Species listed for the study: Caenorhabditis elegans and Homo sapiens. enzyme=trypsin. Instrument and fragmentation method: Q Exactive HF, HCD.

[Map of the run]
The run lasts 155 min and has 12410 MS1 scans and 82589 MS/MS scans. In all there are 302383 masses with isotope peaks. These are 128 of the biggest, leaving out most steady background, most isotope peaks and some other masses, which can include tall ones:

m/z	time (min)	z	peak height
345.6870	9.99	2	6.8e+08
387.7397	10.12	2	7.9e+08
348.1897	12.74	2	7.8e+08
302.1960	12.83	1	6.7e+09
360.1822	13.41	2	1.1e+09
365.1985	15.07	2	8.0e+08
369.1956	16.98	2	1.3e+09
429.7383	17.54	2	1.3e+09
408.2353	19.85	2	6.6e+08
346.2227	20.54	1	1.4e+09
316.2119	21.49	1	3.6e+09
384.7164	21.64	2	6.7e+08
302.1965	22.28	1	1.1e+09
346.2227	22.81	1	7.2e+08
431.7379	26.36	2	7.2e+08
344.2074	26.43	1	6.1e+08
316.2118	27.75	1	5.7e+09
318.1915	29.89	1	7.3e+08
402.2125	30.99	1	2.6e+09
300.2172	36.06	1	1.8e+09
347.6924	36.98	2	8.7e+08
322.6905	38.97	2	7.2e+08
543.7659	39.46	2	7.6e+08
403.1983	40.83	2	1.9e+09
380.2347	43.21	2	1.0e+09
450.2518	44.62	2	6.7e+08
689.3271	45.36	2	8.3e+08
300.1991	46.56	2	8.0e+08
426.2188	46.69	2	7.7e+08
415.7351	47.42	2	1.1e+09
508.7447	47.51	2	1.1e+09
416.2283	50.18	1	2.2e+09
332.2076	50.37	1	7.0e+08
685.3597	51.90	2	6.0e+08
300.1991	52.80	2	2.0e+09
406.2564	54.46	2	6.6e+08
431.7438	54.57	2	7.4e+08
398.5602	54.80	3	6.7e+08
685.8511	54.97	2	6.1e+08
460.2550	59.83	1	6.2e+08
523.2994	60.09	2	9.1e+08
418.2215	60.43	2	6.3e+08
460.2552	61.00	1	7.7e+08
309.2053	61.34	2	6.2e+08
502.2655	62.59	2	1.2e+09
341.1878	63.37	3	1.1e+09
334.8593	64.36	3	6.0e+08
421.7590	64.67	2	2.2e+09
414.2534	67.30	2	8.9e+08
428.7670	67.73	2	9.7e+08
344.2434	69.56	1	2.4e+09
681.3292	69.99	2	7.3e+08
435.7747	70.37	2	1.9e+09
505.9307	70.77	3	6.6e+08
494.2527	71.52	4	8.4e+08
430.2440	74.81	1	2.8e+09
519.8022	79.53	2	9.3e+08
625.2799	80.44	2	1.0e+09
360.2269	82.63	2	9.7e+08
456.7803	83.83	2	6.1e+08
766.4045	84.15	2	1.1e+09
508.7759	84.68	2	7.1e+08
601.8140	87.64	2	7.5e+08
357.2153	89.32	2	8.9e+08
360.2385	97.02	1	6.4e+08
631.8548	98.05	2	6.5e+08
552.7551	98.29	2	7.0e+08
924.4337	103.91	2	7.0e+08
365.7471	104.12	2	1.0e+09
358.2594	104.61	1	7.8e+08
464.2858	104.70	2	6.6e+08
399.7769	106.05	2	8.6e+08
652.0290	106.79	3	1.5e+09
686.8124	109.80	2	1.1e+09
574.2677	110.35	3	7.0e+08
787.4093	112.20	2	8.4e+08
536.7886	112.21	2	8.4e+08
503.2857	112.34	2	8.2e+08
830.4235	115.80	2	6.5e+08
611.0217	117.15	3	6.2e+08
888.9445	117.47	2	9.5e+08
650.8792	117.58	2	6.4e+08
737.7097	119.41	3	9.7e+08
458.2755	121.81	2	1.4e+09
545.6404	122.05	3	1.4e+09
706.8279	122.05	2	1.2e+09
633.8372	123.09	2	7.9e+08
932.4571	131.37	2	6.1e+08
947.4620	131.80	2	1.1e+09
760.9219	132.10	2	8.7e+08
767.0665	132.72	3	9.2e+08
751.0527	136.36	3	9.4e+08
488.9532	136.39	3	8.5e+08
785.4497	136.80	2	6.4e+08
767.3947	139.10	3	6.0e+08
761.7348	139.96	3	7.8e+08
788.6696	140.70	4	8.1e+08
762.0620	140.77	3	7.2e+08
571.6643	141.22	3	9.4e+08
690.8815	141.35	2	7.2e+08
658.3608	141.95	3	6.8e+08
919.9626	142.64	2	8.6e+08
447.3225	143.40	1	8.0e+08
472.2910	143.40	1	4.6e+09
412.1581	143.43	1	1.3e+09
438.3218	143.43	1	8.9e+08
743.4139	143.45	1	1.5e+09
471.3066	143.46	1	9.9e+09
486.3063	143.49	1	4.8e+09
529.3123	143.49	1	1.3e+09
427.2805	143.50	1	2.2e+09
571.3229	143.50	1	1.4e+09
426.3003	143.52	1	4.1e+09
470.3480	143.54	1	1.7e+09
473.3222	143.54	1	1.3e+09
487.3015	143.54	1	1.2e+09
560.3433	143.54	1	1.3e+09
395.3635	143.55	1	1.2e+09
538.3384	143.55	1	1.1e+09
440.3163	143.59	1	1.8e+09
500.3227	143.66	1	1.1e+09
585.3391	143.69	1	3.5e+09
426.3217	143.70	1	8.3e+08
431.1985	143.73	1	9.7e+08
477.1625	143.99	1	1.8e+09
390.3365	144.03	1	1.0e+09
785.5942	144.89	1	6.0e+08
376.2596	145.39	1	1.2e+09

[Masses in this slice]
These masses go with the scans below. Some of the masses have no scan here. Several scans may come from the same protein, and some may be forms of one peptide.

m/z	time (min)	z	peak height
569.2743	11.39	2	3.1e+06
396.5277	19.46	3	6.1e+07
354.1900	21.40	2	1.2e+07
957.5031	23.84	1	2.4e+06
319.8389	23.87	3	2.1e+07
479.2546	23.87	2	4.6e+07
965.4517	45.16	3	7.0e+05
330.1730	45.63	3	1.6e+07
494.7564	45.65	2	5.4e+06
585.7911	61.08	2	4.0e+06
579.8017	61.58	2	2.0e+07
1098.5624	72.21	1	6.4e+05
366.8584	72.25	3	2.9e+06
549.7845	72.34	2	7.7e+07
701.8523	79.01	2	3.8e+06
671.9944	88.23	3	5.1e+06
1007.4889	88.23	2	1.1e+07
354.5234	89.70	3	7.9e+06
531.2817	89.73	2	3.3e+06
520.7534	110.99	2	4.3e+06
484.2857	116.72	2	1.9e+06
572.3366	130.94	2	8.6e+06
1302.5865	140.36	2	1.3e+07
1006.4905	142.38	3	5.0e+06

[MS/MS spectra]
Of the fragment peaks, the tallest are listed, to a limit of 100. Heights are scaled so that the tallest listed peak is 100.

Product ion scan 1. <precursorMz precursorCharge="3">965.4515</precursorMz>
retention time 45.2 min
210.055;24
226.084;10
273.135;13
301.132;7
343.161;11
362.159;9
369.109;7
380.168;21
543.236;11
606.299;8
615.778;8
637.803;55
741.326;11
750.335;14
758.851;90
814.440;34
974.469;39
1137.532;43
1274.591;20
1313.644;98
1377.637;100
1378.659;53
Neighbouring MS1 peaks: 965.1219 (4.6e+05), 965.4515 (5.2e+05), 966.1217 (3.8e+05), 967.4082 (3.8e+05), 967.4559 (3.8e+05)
Fragment ions: no ion series assigned
Candidate: unidentified

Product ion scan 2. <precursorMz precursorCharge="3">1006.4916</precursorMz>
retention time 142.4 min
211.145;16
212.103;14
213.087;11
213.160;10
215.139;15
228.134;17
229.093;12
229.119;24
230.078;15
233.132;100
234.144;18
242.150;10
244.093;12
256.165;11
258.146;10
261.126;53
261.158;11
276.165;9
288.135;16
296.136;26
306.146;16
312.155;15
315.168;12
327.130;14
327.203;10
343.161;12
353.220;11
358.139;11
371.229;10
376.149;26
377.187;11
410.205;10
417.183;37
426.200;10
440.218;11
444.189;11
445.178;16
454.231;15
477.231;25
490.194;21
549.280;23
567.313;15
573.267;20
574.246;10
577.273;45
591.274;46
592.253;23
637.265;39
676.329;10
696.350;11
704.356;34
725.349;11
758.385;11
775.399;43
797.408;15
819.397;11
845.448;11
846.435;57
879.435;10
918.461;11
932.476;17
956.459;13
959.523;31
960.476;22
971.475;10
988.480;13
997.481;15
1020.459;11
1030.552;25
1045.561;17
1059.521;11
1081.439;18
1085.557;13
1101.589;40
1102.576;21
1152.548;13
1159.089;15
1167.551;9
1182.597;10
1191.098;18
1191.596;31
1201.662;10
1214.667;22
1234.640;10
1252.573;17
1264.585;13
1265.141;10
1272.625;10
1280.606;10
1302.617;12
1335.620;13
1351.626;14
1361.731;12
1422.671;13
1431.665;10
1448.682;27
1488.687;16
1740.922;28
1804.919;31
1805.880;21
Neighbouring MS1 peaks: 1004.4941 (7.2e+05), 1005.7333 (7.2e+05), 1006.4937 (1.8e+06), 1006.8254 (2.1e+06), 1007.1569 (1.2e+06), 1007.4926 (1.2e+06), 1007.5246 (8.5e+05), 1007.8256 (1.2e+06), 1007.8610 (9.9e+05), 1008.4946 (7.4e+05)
Fragment ions: a2+ = 233.13; y2+ = 234.14; IAA internal = 256.17; b2+ = 261.13; y5++ = 296.14; b3-CH4SO+ = 312.16; PDN internal = 327.13; AAIA internal = 327.20; LDN internal = 343.16; b3-H2O+ = 358.14; b3+ = 376.15; b4-CH4SO+ = 426.20; PM(ox)AQ internal = 444.19; y4+ = 477.23; b4+ = 490.19; y5-H2O+ = 573.27; y5-NH3+ = 574.25; PDNLH internal = 577.27; y5+ = 591.27; b5+ = 637.27; y6+ = 704.36; y7+ = 775.40; y16-H2O++ = 845.45; y8+ = 846.44; y9+ = 959.52; y10+ = 1030.55; y11+ = 1101.59; y22-NH3++ = 1182.60; y22++ = 1191.10; y22++ iso1 = 1191.60; y12+ = 1214.67; y13+ = 1361.73; y17-CH4SO+ = 1740.92; y17+ = 1804.92
Candidate: M(ox)LDNFPDNLHPM(ox)AQFIAAIAALNNESK (very strong, 99%)

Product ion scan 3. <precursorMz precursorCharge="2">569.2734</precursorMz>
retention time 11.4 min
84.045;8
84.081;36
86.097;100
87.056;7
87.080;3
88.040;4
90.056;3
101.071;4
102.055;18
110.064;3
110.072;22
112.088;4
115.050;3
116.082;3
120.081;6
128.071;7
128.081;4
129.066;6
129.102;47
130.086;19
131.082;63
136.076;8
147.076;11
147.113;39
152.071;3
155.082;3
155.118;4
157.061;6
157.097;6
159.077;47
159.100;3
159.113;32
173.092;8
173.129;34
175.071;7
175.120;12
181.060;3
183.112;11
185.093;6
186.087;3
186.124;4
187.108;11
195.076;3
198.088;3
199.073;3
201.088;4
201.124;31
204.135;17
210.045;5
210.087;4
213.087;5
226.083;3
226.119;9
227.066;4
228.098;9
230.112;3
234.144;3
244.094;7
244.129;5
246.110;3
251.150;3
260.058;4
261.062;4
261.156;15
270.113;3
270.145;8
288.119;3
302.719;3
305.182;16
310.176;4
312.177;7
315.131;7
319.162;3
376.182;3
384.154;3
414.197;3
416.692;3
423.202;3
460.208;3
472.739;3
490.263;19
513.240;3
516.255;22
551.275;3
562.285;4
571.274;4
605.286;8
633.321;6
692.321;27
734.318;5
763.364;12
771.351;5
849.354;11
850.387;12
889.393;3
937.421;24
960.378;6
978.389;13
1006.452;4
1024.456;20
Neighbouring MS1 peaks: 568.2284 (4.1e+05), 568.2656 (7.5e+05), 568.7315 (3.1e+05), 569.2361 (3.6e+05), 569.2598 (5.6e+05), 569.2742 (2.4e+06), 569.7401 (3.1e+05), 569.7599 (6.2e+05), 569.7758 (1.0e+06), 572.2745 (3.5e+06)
Fragment ions: Q-NH3 immonium = 84.05; K-NH3 immonium = 84.08; L/I immonium = 86.10; D immonium = 88.04; Q immonium = 101.07; y1-H2O+ = 129.10; y1-NH3+ = 130.09; y1+ = 147.11; a2+ = 173.13; b2-H2O+ = 183.11; y2-H2O+ = 186.12; y2-NH3+ = 187.11; b2+ = 201.12; y2+ = 204.14; SSA-H2O internal = 228.10; SSA internal = 246.11; b3-H2O+ = 270.15; y3+ = 305.18; y9-H2O++ = 416.69; y10-H2O++ = 460.21; y5+ = 490.26; y6+ = 605.29; y7+ = 692.32; y8+ = 763.36; y9+ = 850.39; y10+ = 937.42; y11-H2O+ = 1006.45; y11+ = 1024.46
Candidate: ISSSASDGQTGK (very strong, 99%)

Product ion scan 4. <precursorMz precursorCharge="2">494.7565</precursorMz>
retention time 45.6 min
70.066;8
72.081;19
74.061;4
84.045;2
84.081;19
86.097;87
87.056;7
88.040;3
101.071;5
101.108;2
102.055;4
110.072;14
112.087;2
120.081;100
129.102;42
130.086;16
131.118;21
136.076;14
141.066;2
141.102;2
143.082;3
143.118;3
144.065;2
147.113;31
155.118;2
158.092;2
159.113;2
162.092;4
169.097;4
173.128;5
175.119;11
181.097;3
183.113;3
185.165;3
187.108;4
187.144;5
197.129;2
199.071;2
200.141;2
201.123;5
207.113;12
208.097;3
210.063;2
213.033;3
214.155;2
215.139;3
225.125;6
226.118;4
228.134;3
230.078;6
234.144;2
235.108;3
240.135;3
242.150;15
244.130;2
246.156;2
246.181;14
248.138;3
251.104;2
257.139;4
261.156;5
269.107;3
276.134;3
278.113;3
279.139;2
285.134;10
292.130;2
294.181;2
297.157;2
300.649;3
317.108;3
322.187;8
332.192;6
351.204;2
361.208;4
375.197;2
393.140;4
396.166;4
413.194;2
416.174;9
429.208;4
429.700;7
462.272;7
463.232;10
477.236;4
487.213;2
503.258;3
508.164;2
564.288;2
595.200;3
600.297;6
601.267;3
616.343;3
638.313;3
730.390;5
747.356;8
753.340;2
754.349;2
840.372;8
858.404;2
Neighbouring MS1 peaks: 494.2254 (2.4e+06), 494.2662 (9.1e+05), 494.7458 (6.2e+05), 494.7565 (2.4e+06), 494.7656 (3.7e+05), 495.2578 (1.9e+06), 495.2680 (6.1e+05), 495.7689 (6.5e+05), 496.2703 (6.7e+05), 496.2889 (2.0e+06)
Fragment ions: Q-NH3 immonium = 84.05; K-NH3 immonium = 84.08; L/I immonium = 86.10; N immonium = 87.06; Q immonium = 101.07; K immonium = 101.11; H immonium = 110.07; F immonium = 120.08; y1-H2O+ = 129.10; y1-NH3+ = 130.09; y1+ = 147.11; a2+ = 214.16; b2-NH3+ = 225.13; b2+ = 242.15; y2-NH3+ = 244.13; QF-CO internal = 248.14; FH-CO internal = 257.14; y2+ = 261.16; HM internal = 269.11; QF internal = 276.13; FH internal = 285.13; y5++ = 300.65; y3+ = 332.19; b7-NH3++ = 413.19; FHM internal = 416.17; y7-NH3++ = 429.70; y4+ = 463.23; FHMA internal = 487.21; y5+ = 600.30; y6+ = 747.36; y7-NH3+ = 858.40
Candidate: LQFHMANK (very strong, 99%)
Looks chimeric with: FSDNYDVK [z=2] - b2+ = 235.11; y2+ = 246.18; y3+ = 361.21; y5+ = 638.31; y6+ = 753.34; y7+ = 840.37

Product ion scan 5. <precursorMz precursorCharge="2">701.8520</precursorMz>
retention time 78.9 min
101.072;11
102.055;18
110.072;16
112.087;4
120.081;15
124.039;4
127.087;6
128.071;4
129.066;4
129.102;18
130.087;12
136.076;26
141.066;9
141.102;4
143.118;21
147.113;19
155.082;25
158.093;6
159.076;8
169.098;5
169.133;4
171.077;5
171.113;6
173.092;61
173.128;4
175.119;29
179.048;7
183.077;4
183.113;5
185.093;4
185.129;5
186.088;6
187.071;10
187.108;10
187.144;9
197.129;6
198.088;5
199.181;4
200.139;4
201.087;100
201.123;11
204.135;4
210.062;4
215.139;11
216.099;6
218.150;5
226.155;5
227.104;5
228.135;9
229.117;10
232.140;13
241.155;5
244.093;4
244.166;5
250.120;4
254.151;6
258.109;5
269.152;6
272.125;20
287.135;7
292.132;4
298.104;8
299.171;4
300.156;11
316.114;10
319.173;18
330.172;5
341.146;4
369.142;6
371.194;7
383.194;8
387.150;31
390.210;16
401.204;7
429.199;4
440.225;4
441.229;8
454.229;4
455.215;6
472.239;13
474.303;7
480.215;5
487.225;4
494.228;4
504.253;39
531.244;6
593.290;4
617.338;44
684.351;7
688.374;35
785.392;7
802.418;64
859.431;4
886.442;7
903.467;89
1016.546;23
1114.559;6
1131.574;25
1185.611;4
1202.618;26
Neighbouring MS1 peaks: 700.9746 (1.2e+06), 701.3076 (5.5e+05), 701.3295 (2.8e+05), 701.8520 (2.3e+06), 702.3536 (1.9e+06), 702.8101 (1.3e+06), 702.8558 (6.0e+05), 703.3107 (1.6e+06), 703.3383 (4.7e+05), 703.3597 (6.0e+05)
Fragment ions: E immonium = 102.06; R-NH3 immonium = 112.09; AS-H2O internal = 141.07; y1-NH3+ = 158.09; AS internal = 159.08; a2+ = 173.09; y1+ = 175.12; b2-H2O+ = 183.08; AL internal = 185.13; NA internal = 186.09; AD internal = 187.07; LT-CO internal = 187.14; LT-H2O internal = 197.13; TN-H2O internal = 198.09; LN-CO internal = 200.14; b2+ = 201.09; DL-CO internal = 201.12; LT internal = 215.14; TN internal = 216.10; LN internal = 228.14; DL internal = 229.12; y2+ = 232.14; b3+ = 272.13; TNA internal = 287.14; EAD-H2O internal = 298.10; NAL internal = 299.17; ADL internal = 300.16; EAD internal = 316.11; y3+ = 319.17; b4-H2O+ = 369.14; b4+ = 387.15; y4+ = 390.21; ADLT internal = 401.20; EADL internal = 429.20; y5-NH3+ = 487.23; y5+ = 504.25; y6+ = 617.34; y7+ = 688.37; y8-NH3+ = 785.39; y8+ = 802.42; y9-NH3+ = 886.44; y9+ = 903.47; y10+ = 1016.55; y11-NH3+ = 1114.56; y11+ = 1131.57; y12+ = 1202.62
Candidate: AEADLTNALNASGR (very strong, 99%)

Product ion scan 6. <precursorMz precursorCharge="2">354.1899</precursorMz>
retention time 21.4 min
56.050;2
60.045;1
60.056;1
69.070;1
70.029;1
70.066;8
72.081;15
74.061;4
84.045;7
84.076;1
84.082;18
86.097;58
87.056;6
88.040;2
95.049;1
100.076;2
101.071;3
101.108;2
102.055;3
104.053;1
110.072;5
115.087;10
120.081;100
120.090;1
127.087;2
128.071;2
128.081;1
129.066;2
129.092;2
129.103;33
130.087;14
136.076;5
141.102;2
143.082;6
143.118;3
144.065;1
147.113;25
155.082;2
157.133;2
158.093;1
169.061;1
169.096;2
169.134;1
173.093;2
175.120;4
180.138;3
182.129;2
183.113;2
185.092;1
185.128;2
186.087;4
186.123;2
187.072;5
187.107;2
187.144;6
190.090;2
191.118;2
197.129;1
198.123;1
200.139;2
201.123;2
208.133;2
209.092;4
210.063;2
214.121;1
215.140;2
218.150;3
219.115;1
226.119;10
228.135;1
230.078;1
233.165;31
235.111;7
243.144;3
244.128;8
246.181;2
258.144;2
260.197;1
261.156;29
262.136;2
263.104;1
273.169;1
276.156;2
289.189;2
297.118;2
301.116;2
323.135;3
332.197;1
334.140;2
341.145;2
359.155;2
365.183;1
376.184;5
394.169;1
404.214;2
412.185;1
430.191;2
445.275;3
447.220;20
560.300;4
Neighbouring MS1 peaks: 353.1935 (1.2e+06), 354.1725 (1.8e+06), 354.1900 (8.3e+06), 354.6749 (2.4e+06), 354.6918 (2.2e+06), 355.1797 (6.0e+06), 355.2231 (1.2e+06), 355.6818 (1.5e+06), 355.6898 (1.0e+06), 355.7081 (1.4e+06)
Fragment ions: E-H2O immonium = 84.05; K-NH3 immonium = 84.08; L/I immonium = 86.10; K immonium = 101.11; E immonium = 102.06; F immonium = 120.08; y1-H2O+ = 129.10; y1-NH3+ = 130.09; y1+ = 147.11; GE-H2O internal = 169.06; y2-H2O+ = 186.12; GE internal = 187.07; y2-NH3+ = 187.11; a2+ = 233.17; y3-H2O+ = 243.14; y3-NH3+ = 244.13; b2+ = 261.16; GEGG internal = 301.12; y5-NH3+ = 430.19; b4+ = 447.22; y6+ = 560.30
Candidate: FIGEGGK (weak, 55%)

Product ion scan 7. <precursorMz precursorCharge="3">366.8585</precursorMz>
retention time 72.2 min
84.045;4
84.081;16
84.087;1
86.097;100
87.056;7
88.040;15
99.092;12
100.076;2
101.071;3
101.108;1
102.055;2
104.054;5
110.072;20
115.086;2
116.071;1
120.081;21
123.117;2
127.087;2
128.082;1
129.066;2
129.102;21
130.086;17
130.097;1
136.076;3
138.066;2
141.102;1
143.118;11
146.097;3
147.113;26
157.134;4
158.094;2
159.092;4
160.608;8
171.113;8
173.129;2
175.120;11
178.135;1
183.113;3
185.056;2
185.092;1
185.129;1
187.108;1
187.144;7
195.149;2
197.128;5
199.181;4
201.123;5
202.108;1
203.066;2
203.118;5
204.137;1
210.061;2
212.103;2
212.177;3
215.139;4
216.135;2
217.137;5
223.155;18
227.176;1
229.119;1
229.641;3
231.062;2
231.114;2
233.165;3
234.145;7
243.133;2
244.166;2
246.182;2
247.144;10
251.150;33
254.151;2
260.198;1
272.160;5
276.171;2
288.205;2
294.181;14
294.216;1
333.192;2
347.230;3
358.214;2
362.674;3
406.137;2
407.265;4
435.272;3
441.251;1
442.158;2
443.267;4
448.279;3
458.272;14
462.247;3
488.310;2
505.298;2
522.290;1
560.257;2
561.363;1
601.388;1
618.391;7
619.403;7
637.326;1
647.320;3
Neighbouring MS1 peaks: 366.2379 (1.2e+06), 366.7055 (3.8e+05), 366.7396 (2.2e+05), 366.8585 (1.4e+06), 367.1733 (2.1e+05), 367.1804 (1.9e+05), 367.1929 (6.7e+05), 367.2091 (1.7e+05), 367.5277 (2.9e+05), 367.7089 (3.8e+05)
Fragment ions: K-NH3 immonium = 84.08; L/I immonium = 86.10; N immonium = 87.06; D immonium = 88.04; K immonium = 101.11; H immonium = 110.07; F immonium = 120.08; y1-H2O+ = 129.10; y1-NH3+ = 130.09; y1+ = 147.11; DL-CO internal = 201.12; DD-CO internal = 203.07; y3++ = 204.14; PN internal = 212.10; a2+ = 223.16; DL internal = 229.12; DD internal = 231.06; b2+ = 251.15; y2-H2O+ = 276.17; y2+ = 294.18; y3+ = 407.27; PNDD internal = 442.16; b4+ = 462.25; y4+ = 522.29; y5+ = 637.33
Candidate: HLPNDDLFK (very strong, 99%)

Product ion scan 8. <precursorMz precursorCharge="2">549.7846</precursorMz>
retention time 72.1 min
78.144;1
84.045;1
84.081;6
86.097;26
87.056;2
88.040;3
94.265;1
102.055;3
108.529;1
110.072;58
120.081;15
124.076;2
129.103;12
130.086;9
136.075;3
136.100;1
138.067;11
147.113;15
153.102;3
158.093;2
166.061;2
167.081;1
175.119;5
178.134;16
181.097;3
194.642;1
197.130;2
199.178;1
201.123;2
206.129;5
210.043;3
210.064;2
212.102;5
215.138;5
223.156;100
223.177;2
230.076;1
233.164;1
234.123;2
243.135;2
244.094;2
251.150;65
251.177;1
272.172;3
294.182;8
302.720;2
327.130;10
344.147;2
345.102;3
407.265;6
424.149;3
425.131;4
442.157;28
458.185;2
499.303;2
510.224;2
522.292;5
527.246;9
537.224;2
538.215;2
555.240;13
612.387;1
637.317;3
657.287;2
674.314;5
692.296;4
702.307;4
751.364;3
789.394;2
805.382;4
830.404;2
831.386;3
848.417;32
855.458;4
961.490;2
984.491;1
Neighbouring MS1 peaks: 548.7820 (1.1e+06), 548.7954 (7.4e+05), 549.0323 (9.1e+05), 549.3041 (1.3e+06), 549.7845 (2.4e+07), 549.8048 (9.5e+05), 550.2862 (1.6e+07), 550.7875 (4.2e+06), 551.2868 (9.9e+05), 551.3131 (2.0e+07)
Same neutral mass as scan 7, at another charge and at about the same time. The peaks in common include scan 7's b2+, y1+, y2+, y3+, y4+ and y5+.
Fragment ions: K-NH3 immonium = 84.08; L/I immonium = 86.10; N immonium = 87.06; D immonium = 88.04; H immonium = 110.07; F immonium = 120.08; y1-H2O+ = 129.10; y1-NH3+ = 130.09; y1+ = 147.11; PN internal = 212.10; a2+ = 223.16; ND internal = 230.08; b2+ = 251.15; y2+ = 294.18; PND internal = 327.13; DDL internal = 344.15; NDD internal = 345.10; y3+ = 407.27; PNDD internal = 442.16; NDDL internal = 458.19; y4+ = 522.29; PNDDL internal = 555.24; y5+ = 637.32; b6+ = 692.30; PNDDLF internal = 702.31; y6+ = 751.36; b7+ = 805.38; y7-H2O+ = 830.40; y7-NH3+ = 831.39; y7+ = 848.42; y8+ = 961.49
Candidate: HLPNDDLFK (very strong, 99%)

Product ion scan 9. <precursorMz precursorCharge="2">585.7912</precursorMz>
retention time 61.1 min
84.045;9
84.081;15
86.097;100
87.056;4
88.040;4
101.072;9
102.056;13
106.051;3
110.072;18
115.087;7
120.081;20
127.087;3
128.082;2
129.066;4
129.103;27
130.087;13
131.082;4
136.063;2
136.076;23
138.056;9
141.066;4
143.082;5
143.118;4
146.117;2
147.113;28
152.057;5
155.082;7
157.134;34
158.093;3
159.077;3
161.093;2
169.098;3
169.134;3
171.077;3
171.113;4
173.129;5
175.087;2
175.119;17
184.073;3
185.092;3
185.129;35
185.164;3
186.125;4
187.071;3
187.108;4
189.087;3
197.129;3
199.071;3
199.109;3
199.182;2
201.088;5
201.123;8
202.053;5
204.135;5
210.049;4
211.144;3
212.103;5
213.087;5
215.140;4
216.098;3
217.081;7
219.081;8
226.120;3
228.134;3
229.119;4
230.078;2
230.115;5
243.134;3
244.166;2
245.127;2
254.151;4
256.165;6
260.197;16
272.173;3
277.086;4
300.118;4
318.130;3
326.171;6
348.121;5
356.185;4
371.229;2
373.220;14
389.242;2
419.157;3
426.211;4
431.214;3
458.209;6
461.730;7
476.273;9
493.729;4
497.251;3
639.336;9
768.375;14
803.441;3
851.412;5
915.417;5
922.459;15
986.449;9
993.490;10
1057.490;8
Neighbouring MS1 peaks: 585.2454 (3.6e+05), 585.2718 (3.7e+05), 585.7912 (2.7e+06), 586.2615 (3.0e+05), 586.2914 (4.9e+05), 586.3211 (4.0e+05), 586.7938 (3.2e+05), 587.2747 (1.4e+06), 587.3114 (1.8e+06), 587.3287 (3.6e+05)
Fragment ions: E-H2O immonium = 84.05; K-NH3 immonium = 84.08; L/I immonium = 86.10; E immonium = 102.06; AA-CO internal = 115.09; y1-H2O+ = 129.10; y1-NH3+ = 130.09; Y immonium = 136.08; AA internal = 143.08; y1+ = 147.11; a2+ = 157.13; b2+ = 185.13; SE-CO internal = 189.09; SE-H2O internal = 199.07; EL-CO internal = 215.14; SE internal = 217.08; AM(ox) internal = 219.08; EL internal = 243.13; b3+ = 256.17; y2+ = 260.20; M(ox)E internal = 277.09; AM(ox)E internal = 348.12; y3-H2O+ = 371.23; y3+ = 389.24; AAM(ox)E internal = 419.16; y7-CH4SO++ = 426.21; y7++ = 458.21; y8-CH4SO++ = 461.73; y4+ = 476.27; y8++ = 493.73; y5+ = 639.34; y6+ = 768.38; y7-CH4SO+ = 851.41; y7+ = 915.42; y8+ = 986.45; y9-CH4SO+ = 993.49; y9+ = 1057.49
Candidate: IAAM(ox)EYSELK (very strong, 99%)

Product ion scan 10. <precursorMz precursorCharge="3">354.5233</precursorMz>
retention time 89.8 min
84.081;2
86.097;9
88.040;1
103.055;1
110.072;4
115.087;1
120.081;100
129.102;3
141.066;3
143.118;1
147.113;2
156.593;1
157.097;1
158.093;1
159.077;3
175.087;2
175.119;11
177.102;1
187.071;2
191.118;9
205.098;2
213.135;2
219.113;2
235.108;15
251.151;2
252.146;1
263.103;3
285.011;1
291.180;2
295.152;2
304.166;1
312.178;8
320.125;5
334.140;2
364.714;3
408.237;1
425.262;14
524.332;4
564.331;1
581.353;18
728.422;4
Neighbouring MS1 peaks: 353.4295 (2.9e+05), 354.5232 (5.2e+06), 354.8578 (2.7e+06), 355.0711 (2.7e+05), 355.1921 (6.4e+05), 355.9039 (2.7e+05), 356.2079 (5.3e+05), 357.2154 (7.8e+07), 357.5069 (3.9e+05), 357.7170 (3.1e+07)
Fragment ions: L/I immonium = 86.10; D immonium = 88.04; H immonium = 110.07; F immonium = 120.08; GV-CO internal = 129.10; y2++ = 156.59; GV internal = 157.10; y1-NH3+ = 158.09; AD-CO internal = 159.08; y1+ = 175.12; FG-CO internal = 177.10; AD internal = 187.07; a2+ = 191.12; FG internal = 205.10; y3++ = 213.14; b2+ = 219.11; DF-CO internal = 235.11; LH internal = 251.15; DF internal = 263.10; y5++ = 291.18; y2-NH3+ = 295.15; FGV internal = 304.17; y2+ = 312.18; DFG internal = 320.13; b3+ = 334.14; y6++ = 364.71; y3-NH3+ = 408.24; y3+ = 425.26; y4+ = 524.33; y5-NH3+ = 564.33; y5+ = 581.35; y6+ = 728.42
Candidate: FADFGVLHR (very strong, 99%)

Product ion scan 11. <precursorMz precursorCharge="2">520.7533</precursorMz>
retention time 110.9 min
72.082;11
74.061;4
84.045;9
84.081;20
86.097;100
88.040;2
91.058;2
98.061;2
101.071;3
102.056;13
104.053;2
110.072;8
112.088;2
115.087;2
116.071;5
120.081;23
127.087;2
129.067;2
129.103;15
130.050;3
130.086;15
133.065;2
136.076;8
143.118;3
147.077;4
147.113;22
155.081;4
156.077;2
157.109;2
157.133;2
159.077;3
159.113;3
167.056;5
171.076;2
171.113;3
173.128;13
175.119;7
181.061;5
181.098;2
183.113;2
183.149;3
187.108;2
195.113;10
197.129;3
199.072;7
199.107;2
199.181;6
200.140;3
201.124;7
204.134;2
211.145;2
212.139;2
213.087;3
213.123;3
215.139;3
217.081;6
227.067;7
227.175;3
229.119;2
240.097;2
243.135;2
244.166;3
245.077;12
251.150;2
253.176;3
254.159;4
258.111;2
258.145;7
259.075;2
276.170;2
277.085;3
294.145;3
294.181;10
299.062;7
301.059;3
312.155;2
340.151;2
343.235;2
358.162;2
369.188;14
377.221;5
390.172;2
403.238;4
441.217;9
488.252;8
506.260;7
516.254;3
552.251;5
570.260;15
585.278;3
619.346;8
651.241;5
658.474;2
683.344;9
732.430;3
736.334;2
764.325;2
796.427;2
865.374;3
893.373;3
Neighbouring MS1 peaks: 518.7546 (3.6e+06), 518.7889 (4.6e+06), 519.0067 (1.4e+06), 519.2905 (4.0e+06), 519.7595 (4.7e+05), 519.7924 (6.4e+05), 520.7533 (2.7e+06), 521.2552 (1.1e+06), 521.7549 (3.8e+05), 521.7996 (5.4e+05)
Fragment ions: E-H2O immonium = 84.05; K-NH3 immonium = 84.08; L/I immonium = 86.10; D immonium = 88.04; a1+ = 102.06; M immonium = 104.05; F immonium = 120.08; y1-H2O+ = 129.10; y1-NH3+ = 130.09; y1+ = 147.11; LL-CO internal = 199.18; DL-CO internal = 201.12; LE-CO internal = 215.14; a2+ = 217.08; b2-H2O+ = 227.07; LL internal = 227.18; DL internal = 229.12; LE internal = 243.14; b2+ = 245.08; EM(ox)-H2O internal = 259.08; y2-H2O+ = 276.17; EM(ox) internal = 277.09; y2+ = 294.18; b3-H2O+ = 340.15; b3+ = 358.16; y3-CH4SO+ = 377.22; LEM(ox) internal = 390.17; y3+ = 441.22; y4-CH4SO+ = 506.26; y4-H2O+ = 552.25; y4+ = 570.26; y5-CH4SO+ = 619.35; y5+ = 683.34; y6-CH4SO+ = 732.43; y6+ = 796.43
Candidate: EDLLEM(ox)FK (very strong, 99%)

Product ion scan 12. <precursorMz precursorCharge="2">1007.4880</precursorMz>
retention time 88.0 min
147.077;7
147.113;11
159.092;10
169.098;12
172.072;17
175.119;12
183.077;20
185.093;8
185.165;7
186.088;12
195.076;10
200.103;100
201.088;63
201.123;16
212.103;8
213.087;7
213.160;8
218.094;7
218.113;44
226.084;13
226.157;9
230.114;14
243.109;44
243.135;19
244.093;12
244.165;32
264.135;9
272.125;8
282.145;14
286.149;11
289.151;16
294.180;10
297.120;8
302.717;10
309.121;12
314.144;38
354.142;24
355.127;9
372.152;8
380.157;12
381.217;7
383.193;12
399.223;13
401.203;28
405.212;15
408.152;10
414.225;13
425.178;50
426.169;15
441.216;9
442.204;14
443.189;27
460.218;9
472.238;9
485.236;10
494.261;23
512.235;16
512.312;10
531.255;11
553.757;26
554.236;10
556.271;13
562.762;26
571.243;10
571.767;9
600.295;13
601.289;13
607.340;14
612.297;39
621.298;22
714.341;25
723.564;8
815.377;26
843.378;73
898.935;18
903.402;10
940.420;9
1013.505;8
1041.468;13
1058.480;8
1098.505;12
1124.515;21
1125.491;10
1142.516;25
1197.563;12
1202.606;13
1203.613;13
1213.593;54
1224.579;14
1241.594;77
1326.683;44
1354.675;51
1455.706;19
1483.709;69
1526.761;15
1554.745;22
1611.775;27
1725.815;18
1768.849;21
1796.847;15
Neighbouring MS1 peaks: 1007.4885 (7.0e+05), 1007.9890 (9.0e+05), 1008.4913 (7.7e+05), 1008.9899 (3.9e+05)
Fragment ions: W immonium = 159.09; GN internal = 172.07; VI-CO internal = 185.17; NA internal = 186.09; y2-H2O+ = 200.10; y2-NH3+ = 201.09; TV internal = 201.12; VI internal = 213.16; y2+ = 218.11; EN-H2O internal = 226.08; AGN internal = 243.11; IE internal = 243.14; EN internal = 244.09; y3-NH3+ = 272.13; y3+ = 289.15; NAQ internal = 314.14; EAGN internal = 372.15; PTTV internal = 399.22; b3+ = 414.23; y5-NH3+ = 443.19; y5+ = 460.22; b9-H2O++ = 512.24; PTTVI internal = 512.31; y6+ = 531.26; b10-H2O++ = 562.76; b10++ = 571.77; b5+ = 600.30; b11-H2O++ = 612.30; b11++ = 621.30; b6+ = 714.34; a7+ = 815.38; b7+ = 843.38; b17++ = 898.94; b8+ = 940.42; b9+ = 1041.47; b10-H2O+ = 1124.52; b10-NH3+ = 1125.49; b10+ = 1142.52; a11+ = 1213.59; b11-NH3+ = 1224.58; b11+ = 1241.59; a12+ = 1326.68; b12+ = 1354.68; b13+ = 1483.71; a14+ = 1526.76; b14+ = 1554.75; b15+ = 1611.78; b16+ = 1725.82; b17+ = 1796.85
Candidate: AWRGENEPTTVIEAGNAQA (very strong, 99%)

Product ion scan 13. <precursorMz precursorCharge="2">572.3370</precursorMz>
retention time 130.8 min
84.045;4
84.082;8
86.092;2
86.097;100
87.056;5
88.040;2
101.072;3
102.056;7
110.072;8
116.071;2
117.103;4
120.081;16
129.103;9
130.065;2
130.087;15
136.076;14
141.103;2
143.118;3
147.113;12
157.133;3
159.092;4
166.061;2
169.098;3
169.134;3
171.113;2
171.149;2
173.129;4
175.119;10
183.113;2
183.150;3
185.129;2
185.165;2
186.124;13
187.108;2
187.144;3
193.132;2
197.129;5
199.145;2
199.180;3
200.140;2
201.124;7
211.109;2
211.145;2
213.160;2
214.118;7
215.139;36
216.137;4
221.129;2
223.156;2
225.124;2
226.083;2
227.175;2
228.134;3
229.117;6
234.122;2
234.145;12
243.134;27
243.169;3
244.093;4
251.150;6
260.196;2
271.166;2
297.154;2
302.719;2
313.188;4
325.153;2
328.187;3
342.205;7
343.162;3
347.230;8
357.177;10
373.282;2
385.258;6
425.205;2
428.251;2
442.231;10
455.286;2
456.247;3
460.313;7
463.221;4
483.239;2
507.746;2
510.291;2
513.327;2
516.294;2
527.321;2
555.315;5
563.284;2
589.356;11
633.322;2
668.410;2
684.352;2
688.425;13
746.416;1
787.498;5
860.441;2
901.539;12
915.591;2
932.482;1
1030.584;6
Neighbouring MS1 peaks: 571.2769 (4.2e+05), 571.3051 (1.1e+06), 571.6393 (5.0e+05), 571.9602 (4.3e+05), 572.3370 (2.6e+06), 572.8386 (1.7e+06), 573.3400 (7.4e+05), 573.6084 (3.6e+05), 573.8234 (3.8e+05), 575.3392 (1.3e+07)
Fragment ions: E-H2O immonium = 84.05; K-NH3 immonium = 84.08; L/I immonium = 86.10; N immonium = 87.06; E immonium = 102.06; y1-H2O+ = 129.10; y1-NH3+ = 130.09; y1+ = 147.11; VV-CO internal = 171.15; LS-CO internal = 173.13; LS-H2O internal = 183.11; NV-CO internal = 186.12; VV internal = 199.15; LL-CO internal = 199.18; LS internal = 201.12; VE-H2O internal = 211.11; NV internal = 214.12; a2+ = 215.14; y2-H2O+ = 216.14; b2-H2O+ = 225.12; EN-H2O internal = 226.08; LL internal = 227.18; VE internal = 229.12; y2+ = 234.15; b2+ = 243.13; EN internal = 244.09; NVV internal = 313.19; ENV-H2O internal = 325.15; VVE internal = 328.19; VEL internal = 342.21; ENV internal = 343.16; y3+ = 347.23; b3+ = 357.18; a4+ = 428.25; ENVV internal = 442.23; VELL internal = 455.29; b4+ = 456.25; y4+ = 460.31; a5+ = 527.32; b5+ = 555.32; y5+ = 589.36; b6+ = 684.35; y6+ = 688.43; y7+ = 787.50; y8+ = 901.54; y9+ = 1030.58
Candidate: IENVVELLSK (very strong, 99%)

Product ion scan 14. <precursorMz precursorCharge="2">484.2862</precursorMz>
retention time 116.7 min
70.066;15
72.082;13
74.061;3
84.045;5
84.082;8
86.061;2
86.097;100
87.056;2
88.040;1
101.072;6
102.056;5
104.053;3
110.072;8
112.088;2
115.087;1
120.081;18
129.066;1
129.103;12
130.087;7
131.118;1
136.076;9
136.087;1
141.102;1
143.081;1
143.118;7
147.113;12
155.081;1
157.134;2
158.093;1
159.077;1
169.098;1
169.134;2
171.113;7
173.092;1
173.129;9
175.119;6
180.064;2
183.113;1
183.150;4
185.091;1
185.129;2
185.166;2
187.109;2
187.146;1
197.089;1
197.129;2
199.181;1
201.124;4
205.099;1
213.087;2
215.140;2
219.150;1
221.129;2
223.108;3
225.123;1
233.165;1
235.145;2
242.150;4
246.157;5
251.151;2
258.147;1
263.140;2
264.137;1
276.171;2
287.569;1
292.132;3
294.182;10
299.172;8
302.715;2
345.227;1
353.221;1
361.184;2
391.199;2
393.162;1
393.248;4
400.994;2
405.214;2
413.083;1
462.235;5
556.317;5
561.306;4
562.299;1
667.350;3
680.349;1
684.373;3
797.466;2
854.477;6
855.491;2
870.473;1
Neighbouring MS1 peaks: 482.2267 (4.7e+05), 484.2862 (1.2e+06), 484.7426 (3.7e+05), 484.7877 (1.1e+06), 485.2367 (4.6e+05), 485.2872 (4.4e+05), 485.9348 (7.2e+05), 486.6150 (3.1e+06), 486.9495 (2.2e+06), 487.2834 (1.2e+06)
Fragment ions: V immonium = 72.08; Q-NH3 immonium = 84.05; K-NH3 immonium = 84.08; L/I immonium = 86.10; Q immonium = 101.07; F immonium = 120.08; y1-H2O+ = 129.10; y1-NH3+ = 130.09; Y immonium = 136.08; a2+ = 143.12; y1+ = 147.11; b2+ = 171.11; YV-CO internal = 235.15; LQ internal = 242.15; YV internal = 263.14; QY-CO internal = 264.14; y2-H2O+ = 276.17; QY internal = 292.13; y2+ = 294.18; GLQ internal = 299.17; QYV internal = 391.20; y3+ = 393.25; LQY internal = 405.21; GLQY internal = 462.24; y4+ = 556.32; y5-NH3+ = 667.35; y5+ = 684.37; y6+ = 797.47; y7+ = 854.48
Candidate: LGLQYVFK (very strong, 99%)

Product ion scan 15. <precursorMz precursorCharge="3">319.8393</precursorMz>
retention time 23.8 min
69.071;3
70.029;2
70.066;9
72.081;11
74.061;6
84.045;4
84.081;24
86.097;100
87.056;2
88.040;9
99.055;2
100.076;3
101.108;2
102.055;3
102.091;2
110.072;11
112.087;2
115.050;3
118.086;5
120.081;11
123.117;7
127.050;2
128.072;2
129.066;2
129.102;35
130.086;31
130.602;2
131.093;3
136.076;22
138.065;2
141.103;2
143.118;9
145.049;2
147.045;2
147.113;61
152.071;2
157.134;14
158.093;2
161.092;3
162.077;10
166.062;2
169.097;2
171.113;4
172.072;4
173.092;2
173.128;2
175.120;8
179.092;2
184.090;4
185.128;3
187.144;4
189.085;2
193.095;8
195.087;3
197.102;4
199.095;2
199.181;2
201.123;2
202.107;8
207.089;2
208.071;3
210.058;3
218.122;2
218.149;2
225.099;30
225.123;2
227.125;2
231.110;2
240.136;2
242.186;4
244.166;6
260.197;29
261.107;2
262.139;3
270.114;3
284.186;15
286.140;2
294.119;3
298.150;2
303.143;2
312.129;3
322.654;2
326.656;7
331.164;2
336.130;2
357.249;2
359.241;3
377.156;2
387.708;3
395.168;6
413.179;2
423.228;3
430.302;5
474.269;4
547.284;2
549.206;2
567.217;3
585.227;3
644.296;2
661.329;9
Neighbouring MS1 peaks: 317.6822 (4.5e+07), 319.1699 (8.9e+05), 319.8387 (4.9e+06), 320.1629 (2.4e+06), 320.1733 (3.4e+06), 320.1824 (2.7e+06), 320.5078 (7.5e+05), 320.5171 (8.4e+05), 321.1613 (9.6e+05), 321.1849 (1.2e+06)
Fragment ions: y1++ = 74.06; K-NH3 immonium = 84.08; L/I immonium = 86.10; D immonium = 88.04; K immonium = 101.11; H immonium = 110.07; y1-H2O+ = 129.10; y1-NH3+ = 130.09; y2++ = 130.60; GL-CO internal = 143.12; y1+ = 147.11; ST-CO internal = 161.09; GL internal = 171.11; y3++ = 187.14; ST internal = 189.09; a2+ = 197.10; b2+ = 225.10; y2-H2O+ = 242.19; y2+ = 260.20; DGL internal = 286.14; b3-H2O+ = 294.12; b3+ = 312.13; b4-H2O+ = 395.17; b4+ = 413.18; y4+ = 430.30; b6-H2O+ = 567.22; b6+ = 585.23
Candidate: SHSTDGLIK (very strong, 99%)

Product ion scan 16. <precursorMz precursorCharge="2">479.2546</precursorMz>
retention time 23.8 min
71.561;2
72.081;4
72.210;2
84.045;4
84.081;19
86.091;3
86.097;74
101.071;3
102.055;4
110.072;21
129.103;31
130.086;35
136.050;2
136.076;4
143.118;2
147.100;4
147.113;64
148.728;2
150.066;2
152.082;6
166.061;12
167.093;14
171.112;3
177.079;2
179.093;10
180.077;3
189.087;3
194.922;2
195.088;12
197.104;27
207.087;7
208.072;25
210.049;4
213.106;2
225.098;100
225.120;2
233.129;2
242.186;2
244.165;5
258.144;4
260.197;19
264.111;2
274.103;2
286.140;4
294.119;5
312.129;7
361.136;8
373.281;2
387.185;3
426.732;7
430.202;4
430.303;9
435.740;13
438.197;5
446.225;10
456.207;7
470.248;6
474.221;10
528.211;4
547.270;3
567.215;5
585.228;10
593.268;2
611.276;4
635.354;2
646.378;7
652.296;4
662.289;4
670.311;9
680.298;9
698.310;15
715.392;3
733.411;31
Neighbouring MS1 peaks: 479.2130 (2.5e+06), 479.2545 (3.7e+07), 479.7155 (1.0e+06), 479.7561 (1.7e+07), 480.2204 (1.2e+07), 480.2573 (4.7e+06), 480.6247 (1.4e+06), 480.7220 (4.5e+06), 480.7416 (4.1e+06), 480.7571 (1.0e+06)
The same neutral mass as scan 15, at another charge and at about the same time. Shared peaks include that scan's b2+, b3+, b6+, y1+, y2+ and y4+.
Fragment ions: K-NH3 immonium = 84.08; L/I immonium = 86.10; H immonium = 110.07; y1-H2O+ = 129.10; y1-NH3+ = 130.09; GL-CO internal = 143.12; y1+ = 147.11; GL internal = 171.11; ST internal = 189.09; a2+ = 197.10; b2-H2O+ = 207.09; b2+ = 225.10; y2-H2O+ = 242.19; y2+ = 260.20; TDG internal = 274.10; DGL internal = 286.14; b3-H2O+ = 294.12; b3+ = 312.13; STDG internal = 361.14; y3+ = 373.28; TDGL internal = 387.19; y8-H2O++ = 426.73; y4+ = 430.30; y8++ = 435.74; precursor-H2O++ = 470.25; b5+ = 528.21; b6-H2O+ = 567.22; b6+ = 585.23; y6+ = 646.38; a7+ = 670.31; b7-H2O+ = 680.30; b7+ = 698.31; y7-H2O+ = 715.39; y7+ = 733.41
Candidate: SHSTDGLIK (very strong, 99%)

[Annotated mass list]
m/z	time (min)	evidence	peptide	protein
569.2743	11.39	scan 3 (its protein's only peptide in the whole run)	ISSSASDGQTGK	F44B9.5 (rests on one peptide)
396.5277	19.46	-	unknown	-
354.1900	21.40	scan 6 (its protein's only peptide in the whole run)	FIGEGGK (uncertain)	C2H2-type domain-containing protein (Q8T7Z2), if the peptide is right (rests on one peptide)
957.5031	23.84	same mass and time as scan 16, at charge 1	SHSTDGLIK	cts-1
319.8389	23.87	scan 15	SHSTDGLIK	cts-1
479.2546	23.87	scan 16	SHSTDGLIK	cts-1
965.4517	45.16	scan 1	unknown	-
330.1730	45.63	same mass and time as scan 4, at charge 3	LQFHMANK	MARVEL domain-containing protein (Q9XVL1)
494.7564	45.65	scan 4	LQFHMANK	MARVEL domain-containing protein (Q9XVL1)
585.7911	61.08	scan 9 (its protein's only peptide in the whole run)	IAAM(ox)EYSELK	faah-2 (rests on one peptide)
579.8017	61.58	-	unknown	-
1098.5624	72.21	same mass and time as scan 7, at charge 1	HLPNDDLFK	cts-1
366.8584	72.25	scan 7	HLPNDDLFK	cts-1
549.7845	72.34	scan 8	HLPNDDLFK	cts-1
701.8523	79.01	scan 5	AEADLTNALNASGR	tars-1
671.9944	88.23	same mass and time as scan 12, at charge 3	AWRGENEPTTVIEAGNAQA	MARVEL domain-containing protein (Q9XVL1)
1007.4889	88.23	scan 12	AWRGENEPTTVIEAGNAQA	MARVEL domain-containing protein (Q9XVL1)
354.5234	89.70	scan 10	FADFGVLHR	tars-1 (or a close relative)
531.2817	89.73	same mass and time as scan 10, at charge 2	FADFGVLHR	tars-1 (or a close relative)
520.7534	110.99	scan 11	EDLLEM(ox)FK	tars-1
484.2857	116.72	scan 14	LGLQYVFK	agxt-1
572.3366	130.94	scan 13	IENVVELLSK	agxt-1
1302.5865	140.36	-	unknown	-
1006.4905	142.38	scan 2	M(ox)LDNFPDNLHPM(ox)AQFIAAIAALNNESK	cts-1

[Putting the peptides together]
- Scans 2, 7, 8, 15 and 16: 3 peptides of Probable citrate synthase, mitochondrial (cts-1, P34575). These scans cover residues 156-182, 369-377 and 453-461 of its 468 residues.
- Scans 4 and 12: 2 peptides of MARVEL domain-containing protein (CELE_K09G1.1, Q9XVL1). These scans cover residues 38-45 and 193-211 of its 211 residues.
- Scans 5, 10 and 11: 3 peptides of Threonine--tRNA ligase, cytoplasmic (tars-1, P52709). These scans cover residues 223-230, 433-441 and 515-528 of its 725 residues. 1 of the peptides could also come from a close relative.
- Scans 13 and 14: 2 peptides of Alanine--glyoxylate aminotransferase (agxt-1, Q94055). These scans cover residues 79-86 and 389-398 of its 405 residues.